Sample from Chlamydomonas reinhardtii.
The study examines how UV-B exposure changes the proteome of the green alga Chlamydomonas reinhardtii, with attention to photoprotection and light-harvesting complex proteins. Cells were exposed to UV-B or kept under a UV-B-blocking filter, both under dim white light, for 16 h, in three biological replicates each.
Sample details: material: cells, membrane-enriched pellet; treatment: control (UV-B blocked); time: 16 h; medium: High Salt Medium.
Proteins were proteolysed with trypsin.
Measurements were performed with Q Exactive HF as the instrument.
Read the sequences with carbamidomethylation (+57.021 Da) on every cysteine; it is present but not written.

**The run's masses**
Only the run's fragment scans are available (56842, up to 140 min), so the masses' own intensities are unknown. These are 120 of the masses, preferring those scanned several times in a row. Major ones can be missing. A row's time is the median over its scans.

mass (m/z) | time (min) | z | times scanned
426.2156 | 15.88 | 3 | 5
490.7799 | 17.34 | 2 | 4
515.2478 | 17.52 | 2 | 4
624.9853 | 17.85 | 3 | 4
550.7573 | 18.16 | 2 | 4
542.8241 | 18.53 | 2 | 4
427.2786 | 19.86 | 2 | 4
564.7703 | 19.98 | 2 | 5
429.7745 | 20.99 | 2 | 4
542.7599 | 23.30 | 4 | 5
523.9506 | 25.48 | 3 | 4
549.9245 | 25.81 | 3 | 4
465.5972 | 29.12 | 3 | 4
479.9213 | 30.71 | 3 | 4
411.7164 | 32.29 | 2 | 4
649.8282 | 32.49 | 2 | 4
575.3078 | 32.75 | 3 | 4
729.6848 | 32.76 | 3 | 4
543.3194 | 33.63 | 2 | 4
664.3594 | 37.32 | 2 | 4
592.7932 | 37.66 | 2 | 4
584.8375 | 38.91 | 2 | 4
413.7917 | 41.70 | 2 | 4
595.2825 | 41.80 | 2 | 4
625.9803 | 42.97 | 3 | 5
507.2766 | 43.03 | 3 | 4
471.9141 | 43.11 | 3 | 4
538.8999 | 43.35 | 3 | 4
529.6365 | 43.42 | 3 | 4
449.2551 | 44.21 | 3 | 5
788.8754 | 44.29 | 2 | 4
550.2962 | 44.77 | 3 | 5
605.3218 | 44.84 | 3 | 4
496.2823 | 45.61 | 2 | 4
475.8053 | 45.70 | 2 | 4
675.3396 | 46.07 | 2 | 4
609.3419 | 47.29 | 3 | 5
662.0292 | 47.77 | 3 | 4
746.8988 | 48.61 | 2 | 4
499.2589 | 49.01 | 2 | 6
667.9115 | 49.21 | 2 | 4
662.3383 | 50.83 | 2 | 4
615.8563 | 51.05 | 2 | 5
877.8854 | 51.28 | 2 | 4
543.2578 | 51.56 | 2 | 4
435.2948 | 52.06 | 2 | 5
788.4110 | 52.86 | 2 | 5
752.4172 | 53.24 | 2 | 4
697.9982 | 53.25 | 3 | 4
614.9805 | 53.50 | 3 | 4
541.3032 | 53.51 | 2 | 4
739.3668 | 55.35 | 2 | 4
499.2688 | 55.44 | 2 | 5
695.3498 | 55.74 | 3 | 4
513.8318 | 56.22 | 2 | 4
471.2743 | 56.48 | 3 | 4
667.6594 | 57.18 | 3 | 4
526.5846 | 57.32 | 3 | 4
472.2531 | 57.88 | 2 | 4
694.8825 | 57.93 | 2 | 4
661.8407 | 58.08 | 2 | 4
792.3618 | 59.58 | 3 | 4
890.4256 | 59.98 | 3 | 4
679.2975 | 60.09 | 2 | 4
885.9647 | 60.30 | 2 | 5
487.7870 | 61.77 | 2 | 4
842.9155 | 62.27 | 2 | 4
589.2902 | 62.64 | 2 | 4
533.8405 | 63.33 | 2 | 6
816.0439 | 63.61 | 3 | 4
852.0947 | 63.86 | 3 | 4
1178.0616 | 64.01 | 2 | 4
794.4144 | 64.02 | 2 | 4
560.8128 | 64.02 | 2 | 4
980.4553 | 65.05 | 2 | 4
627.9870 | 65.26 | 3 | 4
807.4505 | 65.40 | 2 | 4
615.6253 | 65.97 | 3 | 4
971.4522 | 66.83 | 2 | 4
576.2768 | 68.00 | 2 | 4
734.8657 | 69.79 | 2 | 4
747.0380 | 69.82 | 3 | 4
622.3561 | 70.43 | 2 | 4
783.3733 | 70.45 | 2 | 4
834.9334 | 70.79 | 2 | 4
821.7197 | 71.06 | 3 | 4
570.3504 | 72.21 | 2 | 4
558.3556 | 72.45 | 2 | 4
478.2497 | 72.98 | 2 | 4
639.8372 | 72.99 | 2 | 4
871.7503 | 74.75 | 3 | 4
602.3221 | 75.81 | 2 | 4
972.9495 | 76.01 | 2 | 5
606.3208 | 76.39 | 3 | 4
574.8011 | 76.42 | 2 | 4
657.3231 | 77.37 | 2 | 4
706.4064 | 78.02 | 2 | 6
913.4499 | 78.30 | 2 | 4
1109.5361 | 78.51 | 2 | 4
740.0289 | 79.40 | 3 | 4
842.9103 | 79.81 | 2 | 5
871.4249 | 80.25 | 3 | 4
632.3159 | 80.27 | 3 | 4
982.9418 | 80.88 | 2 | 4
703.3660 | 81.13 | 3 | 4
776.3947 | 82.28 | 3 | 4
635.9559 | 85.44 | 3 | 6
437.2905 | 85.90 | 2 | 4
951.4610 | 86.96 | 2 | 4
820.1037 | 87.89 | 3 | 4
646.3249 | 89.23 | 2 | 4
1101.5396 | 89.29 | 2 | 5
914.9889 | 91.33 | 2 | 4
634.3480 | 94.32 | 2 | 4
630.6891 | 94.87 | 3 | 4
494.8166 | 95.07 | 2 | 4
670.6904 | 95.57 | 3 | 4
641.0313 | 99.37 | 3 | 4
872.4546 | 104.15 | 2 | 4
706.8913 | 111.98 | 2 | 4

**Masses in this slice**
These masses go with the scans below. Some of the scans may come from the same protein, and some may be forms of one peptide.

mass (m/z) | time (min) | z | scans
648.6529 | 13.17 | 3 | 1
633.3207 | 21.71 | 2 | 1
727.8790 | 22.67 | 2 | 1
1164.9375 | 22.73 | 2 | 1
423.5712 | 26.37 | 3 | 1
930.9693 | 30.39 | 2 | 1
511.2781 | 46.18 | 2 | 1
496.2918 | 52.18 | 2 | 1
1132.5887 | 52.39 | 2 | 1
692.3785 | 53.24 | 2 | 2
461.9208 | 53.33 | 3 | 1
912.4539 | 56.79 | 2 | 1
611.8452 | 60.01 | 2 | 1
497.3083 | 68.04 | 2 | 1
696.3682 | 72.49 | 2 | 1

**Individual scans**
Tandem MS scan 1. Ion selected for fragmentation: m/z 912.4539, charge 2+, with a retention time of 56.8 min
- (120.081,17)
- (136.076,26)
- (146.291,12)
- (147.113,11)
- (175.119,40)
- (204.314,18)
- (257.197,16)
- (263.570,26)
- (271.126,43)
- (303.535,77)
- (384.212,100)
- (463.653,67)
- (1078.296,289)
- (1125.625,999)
Ion assignments: -
Putative peptide: none found

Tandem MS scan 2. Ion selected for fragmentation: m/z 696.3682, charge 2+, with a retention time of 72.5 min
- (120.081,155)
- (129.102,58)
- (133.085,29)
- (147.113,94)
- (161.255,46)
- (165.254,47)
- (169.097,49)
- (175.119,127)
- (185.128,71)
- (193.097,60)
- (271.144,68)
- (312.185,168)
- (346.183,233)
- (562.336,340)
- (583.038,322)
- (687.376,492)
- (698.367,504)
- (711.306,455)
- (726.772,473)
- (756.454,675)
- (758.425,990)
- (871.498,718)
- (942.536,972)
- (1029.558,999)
Ion assignments:
175.119 → y1 +R
346.183 → y3 +GN
687.376 → y6 +EIV
758.425 → y7 +A
871.498 → y8 +L
942.536 → y9 +A
1029.558 → y10 +S
185.128 → int(AL)
120.081 → imm. F
Putative peptide: AGFSSALAEIVGNR (confidence 0.99)

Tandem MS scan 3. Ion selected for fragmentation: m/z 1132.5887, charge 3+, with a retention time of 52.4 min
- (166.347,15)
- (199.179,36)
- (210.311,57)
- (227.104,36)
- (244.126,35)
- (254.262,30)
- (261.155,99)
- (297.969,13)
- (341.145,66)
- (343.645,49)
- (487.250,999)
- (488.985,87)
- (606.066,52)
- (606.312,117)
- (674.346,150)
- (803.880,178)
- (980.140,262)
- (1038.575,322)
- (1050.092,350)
Ion assignments: -
Putative peptide: no confident match

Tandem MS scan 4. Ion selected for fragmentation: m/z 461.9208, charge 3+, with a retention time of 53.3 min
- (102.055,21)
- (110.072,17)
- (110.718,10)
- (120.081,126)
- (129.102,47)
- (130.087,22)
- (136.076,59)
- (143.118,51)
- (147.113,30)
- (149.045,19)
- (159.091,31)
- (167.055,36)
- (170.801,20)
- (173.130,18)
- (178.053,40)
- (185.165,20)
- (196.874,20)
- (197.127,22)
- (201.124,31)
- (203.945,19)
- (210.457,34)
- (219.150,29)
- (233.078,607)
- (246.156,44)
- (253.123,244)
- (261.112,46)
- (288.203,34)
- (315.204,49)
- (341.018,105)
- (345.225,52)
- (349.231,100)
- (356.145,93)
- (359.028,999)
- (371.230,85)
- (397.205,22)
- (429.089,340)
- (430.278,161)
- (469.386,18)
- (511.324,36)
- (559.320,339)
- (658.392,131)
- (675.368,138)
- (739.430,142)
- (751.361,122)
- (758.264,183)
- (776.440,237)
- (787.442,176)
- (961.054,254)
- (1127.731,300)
Ion assignments:
246.156 → y2 +AR
430.278 → y4 +AL
559.320 → y5 +E
658.392 → y6 +V
787.442 → y7 +E
371.230 → b4
143.118 → a2
102.055 → imm. E
Putative peptide: AVVTPEEVEALAR (confidence 0.99)

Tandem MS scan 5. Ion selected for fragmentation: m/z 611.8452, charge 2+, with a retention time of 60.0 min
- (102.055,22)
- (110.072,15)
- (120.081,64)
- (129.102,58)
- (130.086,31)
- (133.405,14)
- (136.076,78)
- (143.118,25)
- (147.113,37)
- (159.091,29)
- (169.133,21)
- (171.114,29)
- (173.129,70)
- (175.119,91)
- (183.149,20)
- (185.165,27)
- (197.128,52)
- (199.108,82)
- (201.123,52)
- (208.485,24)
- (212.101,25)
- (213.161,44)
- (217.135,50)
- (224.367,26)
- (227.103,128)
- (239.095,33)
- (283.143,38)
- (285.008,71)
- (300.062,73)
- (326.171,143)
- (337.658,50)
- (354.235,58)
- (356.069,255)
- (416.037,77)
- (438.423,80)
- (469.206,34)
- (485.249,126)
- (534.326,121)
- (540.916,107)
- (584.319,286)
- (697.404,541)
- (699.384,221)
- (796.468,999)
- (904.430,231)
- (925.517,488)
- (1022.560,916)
Ion assignments:
175.119 → y1 +R
485.249 → y3 +FY
584.319 → y4 +V
697.404 → y5 +L
796.468 → y6 +V
925.517 → y7 +E
1022.560 → y8 +P
201.123 → b2 +VT
173.129 → a2
171.114 → int(TP-CO)
185.165 → int(VL-CO)
199.108 → int(TP)
213.161 → int(VL)
227.103 → int(PE)
326.171 → int(PEV)
102.055 → imm. E
120.081 → imm. F
136.076 → imm. Y
Putative peptide: VTPEVLVFYR (confidence 0.99)

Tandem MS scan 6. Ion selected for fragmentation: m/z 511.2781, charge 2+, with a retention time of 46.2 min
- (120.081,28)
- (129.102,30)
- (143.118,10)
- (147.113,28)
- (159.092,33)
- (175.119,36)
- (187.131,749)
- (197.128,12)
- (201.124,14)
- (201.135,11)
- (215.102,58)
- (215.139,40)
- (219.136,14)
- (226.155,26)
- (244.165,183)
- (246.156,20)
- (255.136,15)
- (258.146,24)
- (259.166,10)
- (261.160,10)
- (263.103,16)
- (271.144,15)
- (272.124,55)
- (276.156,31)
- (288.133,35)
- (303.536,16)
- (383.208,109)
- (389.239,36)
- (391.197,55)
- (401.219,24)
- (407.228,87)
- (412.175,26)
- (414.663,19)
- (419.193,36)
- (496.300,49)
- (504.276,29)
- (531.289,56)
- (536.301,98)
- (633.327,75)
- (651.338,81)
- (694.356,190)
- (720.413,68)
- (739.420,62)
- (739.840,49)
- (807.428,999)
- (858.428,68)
Ion assignments:
147.113 → y1 +K
276.156 → y2 +E
389.239 → y3 +L
536.301 → y4 +F
651.338 → y5 +D
807.428 → y7 +GV
215.139 → b2 +TI
633.327 → b6
129.102 → y1-H2O
258.146 → y2-H2O
197.128 → b2-H2O
244.165 → a3
215.102 → int(VD)
261.160 → int(FL)
263.103 → int(DF)
272.124 → int(GVD)
419.193 → int(GVDF)
120.081 → imm. F
Putative peptide: TIGVDFLEK (confidence 0.90)

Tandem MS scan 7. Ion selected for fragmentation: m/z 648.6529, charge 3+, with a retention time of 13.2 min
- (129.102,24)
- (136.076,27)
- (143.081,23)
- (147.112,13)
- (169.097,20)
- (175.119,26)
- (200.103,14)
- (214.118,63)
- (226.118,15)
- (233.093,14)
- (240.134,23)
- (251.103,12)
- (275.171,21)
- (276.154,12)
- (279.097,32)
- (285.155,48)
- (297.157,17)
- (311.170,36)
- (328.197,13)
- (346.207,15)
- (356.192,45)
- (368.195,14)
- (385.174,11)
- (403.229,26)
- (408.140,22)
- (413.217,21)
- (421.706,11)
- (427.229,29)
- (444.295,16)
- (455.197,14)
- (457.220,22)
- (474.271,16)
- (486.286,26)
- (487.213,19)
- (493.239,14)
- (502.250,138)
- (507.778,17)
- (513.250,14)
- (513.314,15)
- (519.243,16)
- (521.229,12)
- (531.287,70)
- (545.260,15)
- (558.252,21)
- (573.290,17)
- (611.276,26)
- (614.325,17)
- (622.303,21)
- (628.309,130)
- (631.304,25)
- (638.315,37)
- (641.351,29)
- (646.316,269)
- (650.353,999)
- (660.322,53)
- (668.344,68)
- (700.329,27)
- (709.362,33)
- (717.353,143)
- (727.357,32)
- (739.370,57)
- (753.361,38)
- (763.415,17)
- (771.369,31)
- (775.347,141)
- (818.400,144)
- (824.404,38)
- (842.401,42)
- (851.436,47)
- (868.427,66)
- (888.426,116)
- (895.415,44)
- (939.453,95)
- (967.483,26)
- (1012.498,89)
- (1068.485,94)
Ion assignments:
147.112 → y1 +K
275.171 → y3 +AG
346.207 → y4 +A
403.229 → y5 +G
474.271 → y6 +A
531.287 → y7 +G
646.316 → y8 +N[+0.9840]
717.353 → y9 +A
818.400 → y10 +T
143.081 → b2 +AA
214.118 → b3 +A
285.155 → b4 +A
356.192 → b5 +A
427.229 → b6 +A
842.401 → b11
129.102 → y1-H2O
328.197 → y4-H2O
700.329 → y9-NH3
895.415 → b12-H2O
200.103 → int(AAG)
Putative peptide: AAAAAAGAADTAAAATAN[+0.9840]GAGAAGK (confidence 0.99)

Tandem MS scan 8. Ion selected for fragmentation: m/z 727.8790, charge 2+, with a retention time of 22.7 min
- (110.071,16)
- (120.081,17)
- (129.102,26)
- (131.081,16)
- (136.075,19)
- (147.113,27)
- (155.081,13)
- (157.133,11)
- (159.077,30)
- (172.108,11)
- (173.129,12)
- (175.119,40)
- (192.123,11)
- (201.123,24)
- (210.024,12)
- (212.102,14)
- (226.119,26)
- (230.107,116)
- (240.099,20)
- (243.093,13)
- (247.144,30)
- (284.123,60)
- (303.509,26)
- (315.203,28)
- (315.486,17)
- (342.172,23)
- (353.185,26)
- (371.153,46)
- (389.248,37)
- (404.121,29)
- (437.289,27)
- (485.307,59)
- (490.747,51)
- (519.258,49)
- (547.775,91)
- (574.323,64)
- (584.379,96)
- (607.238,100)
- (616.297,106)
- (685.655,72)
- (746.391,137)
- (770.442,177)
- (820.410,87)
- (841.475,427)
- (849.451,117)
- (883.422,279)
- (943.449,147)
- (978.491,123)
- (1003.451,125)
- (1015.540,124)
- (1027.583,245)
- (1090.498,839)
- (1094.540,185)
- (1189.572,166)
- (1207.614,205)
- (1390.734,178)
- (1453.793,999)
Ion assignments:
147.113 → y1 +K
485.307 → y5
584.379 → y6 +V
770.442 → y8 +AD
841.475 → y9 +A
1027.583 → y11 +SV
129.102 → y1-H2O
Putative peptide: SGPGESVAADVGPAIK (confidence 0.90)

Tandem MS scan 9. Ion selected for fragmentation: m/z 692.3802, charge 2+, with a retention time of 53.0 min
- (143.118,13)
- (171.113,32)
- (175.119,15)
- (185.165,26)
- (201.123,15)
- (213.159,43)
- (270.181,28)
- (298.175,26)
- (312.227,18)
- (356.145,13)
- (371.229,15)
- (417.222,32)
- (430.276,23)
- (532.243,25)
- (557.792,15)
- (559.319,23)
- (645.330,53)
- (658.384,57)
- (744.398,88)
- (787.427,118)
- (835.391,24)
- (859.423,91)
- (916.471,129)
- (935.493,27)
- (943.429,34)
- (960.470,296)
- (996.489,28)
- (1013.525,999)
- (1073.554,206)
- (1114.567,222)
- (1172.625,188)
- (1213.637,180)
The same neutral mass as scan 4, at another charge and at about the same time. Recurring here: scan 4's b4, y4, y5, y6 and y7.
Ion assignments:
175.119 → y1 +R
430.276 → y4 +ALA
559.319 → y5 +E
658.384 → y6 +V
787.427 → y7 +E
916.471 → y8 +E
1013.525 → y9 +P
1114.567 → y10 +T
557.792 → y10^2
1213.637 → y11 +V
171.113 → b2 +AV
270.181 → b3 +V
371.229 → b4 +T
996.489 → y9-NH3
143.118 → a2
201.123 → int(VT)
298.175 → int(VTP)
356.145 → int(PEE)
Putative peptide: AVVTPEEVEALAR (confidence 0.99)
Likely co-fragmented peptide: LVVITDVIDQNR (2+, m/z 692.89): b2 213.159, b3 312.227, y3 417.222, y4 532.243, y5 645.330, y6 744.398, y7 859.423, y8 960.470, y9 1073.554, y10 1172.625

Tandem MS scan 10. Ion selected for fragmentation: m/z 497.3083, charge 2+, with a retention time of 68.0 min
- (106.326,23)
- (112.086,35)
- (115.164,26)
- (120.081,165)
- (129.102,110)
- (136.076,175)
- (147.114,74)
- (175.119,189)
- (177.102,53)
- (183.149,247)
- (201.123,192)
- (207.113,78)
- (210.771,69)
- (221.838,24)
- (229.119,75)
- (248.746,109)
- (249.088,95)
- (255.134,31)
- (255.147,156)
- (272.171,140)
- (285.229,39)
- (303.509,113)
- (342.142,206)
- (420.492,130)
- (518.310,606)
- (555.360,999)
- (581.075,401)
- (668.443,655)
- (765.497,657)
Ion assignments:
175.119 → y1 +R
272.171 → y2 +P
555.360 → y5 +GLL
668.443 → y6 +L
765.497 → y7 +P
229.119 → b2 +DL
255.147 → y2-NH3
201.123 → a2
112.086 → imm. R-NH3
Putative peptide: DLPLGLLPR (confidence 0.99)

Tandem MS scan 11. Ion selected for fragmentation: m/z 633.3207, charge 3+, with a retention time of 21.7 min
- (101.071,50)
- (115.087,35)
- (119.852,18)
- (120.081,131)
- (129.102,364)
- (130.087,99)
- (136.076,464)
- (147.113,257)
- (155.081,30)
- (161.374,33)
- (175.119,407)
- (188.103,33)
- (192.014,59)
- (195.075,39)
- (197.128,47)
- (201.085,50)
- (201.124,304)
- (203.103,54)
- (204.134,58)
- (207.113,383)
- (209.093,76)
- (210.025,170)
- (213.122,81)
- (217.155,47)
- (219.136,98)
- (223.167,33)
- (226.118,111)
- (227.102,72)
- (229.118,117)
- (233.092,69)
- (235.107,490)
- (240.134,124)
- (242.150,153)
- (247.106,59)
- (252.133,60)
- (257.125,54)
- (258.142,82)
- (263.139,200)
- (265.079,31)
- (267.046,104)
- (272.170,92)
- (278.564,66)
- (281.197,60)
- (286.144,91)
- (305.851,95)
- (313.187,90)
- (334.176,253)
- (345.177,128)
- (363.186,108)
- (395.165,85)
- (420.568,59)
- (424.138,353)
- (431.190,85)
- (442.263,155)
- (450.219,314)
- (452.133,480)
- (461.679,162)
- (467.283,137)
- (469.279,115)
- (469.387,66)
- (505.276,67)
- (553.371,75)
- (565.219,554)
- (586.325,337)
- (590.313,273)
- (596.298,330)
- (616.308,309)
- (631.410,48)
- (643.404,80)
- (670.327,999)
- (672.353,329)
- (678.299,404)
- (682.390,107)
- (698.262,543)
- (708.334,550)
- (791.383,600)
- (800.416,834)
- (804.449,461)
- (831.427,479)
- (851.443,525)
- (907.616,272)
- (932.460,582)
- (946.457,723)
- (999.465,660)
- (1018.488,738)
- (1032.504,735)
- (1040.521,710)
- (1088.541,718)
Ion assignments:
147.113 → y1 +K
586.325 → y5
831.427 → y8 +SGT
946.457 → y9 +D
1088.541 → y11 +AA
235.107 → b2 +AY
334.176 → b3 +V
129.102 → y1-H2O
130.087 → y1-NH3
207.113 → a2
136.076 → imm. Y
Putative peptide: AYVYAVAAAADSGTPADRK as its M+1 isotope (confidence 0.70); else something else (confidence 0.30)

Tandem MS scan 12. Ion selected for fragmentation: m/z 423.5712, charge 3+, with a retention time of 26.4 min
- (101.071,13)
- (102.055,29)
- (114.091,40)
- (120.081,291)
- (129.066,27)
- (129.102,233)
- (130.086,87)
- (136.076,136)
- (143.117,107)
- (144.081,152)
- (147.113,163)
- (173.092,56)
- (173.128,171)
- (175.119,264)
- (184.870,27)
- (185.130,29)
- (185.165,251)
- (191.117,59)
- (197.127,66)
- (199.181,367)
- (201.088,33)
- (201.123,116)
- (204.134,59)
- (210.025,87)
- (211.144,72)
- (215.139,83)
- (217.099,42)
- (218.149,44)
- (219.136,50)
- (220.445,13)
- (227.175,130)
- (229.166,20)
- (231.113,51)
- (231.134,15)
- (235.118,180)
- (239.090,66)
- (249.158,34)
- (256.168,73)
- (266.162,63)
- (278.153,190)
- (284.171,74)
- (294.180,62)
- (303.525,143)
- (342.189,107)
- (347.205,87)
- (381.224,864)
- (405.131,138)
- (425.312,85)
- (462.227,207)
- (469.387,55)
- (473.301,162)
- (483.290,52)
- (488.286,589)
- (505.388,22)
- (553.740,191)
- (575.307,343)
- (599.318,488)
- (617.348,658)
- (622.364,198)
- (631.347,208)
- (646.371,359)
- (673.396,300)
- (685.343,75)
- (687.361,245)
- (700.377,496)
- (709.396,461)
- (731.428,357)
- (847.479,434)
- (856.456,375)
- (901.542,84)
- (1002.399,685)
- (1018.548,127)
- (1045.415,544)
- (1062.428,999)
Ion assignments:
147.113 → y1 +K
284.171 → y2 +H
381.224 → y3 +P
191.117 → y3^2
622.364 → y6 +AGL
709.396 → y7 +S
856.456 → y8 +F
129.102 → y1-H2O
130.086 → y1-NH3
266.162 → y2-H2O
700.377 → b7-H2O
185.165 → a2
102.055 → imm. E
120.081 → imm. F
Putative peptide: LVEAFSAGLPHK (confidence 0.99)

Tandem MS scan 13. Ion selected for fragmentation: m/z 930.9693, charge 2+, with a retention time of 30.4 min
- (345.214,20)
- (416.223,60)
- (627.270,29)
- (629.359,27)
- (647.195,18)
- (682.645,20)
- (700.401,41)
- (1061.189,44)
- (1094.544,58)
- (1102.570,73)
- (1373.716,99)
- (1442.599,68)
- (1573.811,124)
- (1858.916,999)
Ion assignments:
345.214 → y3 +PTK
629.359 → y7
700.401 → y8 +A
1102.570 → y12
1373.716 → y15 +GTI
627.270 → b8-H2O
Putative peptide: SAADAAGTISESVAGGVAPTK as its M+1 isotope (confidence 0.90)

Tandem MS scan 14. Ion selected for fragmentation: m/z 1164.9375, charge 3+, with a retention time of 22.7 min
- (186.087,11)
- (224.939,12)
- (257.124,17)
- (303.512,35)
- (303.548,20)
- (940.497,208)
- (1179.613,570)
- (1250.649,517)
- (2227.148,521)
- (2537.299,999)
Ion assignments:
940.497 → y8
1179.613 → y11 +PAA
1250.649 → y12 +A
2227.148 → y23
2537.299 → y27
186.087 → int(GQ)
257.124 → int(QQ)
Putative peptide: LQAGQLSQQPAAAPITGAQGGSHAAPAAPAVQNQQR as its M+2 isotope (confidence 0.60); else something else (confidence 0.40)

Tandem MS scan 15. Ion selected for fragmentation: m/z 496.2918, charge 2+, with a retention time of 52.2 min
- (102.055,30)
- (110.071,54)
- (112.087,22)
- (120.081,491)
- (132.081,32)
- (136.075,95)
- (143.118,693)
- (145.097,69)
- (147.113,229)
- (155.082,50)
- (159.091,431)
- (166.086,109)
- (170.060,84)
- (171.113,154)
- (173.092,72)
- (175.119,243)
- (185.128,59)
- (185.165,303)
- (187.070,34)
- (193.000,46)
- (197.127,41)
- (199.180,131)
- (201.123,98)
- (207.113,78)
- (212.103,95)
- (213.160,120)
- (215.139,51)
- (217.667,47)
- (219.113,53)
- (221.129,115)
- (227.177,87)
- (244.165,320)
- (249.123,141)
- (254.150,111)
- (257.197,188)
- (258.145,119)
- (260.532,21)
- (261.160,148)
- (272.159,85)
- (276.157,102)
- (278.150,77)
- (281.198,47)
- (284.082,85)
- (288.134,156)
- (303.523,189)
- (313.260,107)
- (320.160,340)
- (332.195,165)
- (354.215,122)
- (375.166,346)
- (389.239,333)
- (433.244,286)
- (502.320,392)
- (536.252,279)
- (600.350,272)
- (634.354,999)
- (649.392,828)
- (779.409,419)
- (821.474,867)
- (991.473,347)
Ion assignments:
147.113 → y1 +K
276.157 → y2 +E
389.239 → y3 +I
502.320 → y4 +L
649.392 → y5 +F
821.474 → y7 +TA
171.113 → b2 +GI
272.159 → b3 +T
258.145 → y2-H2O
254.150 → b3-H2O
143.118 → a2
244.165 → a3
320.160 → int(TAF)
332.195 → int(AFL)
433.244 → int(ITAF)
102.055 → imm. E
120.081 → imm. F
Putative peptide: GITAFLIEK (confidence 0.90)

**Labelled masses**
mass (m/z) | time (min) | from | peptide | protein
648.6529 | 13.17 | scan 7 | AAAAAAGAADTAAAATAN[+0.9840]GAGAAGK | Uncharacterized protein (A8HXG8)
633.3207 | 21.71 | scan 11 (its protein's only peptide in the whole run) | AYVYAVAAAADSGTPADRK as its M+1 isotope (uncertain) | Isovaleryl-CoA dehydrogenase, mitochondrial (A8IPE0), if the peptide is right (rests on one peptide)
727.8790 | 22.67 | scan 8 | SGPGESVAADVGPAIK | Uncharacterized protein (A0A2K3DRS4)
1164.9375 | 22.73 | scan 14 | LQAGQLSQQPAAAPITGAQGGSHAAPAAPAVQNQQR as its M+2 isotope (uncertain) | Uncharacterized protein (A8HX77), if the peptide is right
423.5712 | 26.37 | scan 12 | LVEAFSAGLPHK | NIPSNAP domain-containing protein (A0A2K3E5U6)
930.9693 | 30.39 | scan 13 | SAADAAGTISESVAGGVAPTK as its M+1 isotope | Uncharacterized protein (A8HXG8)
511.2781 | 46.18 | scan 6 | TIGVDFLEK | Uncharacterized protein (A8HX77)
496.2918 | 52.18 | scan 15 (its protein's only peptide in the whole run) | GITAFLIEK | Isovaleryl-CoA dehydrogenase, mitochondrial (A8IPE0) (rests on one peptide)
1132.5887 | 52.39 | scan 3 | unknown | -
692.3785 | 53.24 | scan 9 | AVVTPEEVEALAR | Uncharacterized protein (A8HX77)
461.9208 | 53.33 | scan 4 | AVVTPEEVEALAR | Uncharacterized protein (A8HX77)
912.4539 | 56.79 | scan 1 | unknown | -
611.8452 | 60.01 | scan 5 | VTPEVLVFYR | Uncharacterized protein (A8HXG8)
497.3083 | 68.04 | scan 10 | DLPLGLLPR | Uncharacterized protein (A0A2K3DRS4)
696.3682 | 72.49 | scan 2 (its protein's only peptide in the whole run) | AGFSSALAEIVGNR | Importin N-terminal domain-containing protein (A0A2K3E0E2) (rests on one peptide)

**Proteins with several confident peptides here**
- Scans 4, 6 and 9: 2 peptides of Uncharacterized protein (CHLRE_06g262850v5, A8HX77). These scans cover residues 40-48 and 130-142 of its 256 residues. Scan 14 may belong here too.
- Scans 5, 7 and 13: 3 peptides of Uncharacterized protein (CHLRE_06g260850v5, A8HXG8). These scans cover residues 661-681, 764-773 and 786-810 of its 1137 residues.
- Scans 8 and 10: 2 peptides of Uncharacterized protein (CHLRE_05g234050v5, A0A2K3DRS4). These scans cover residues 98-113 and 136-144 of its 343 residues.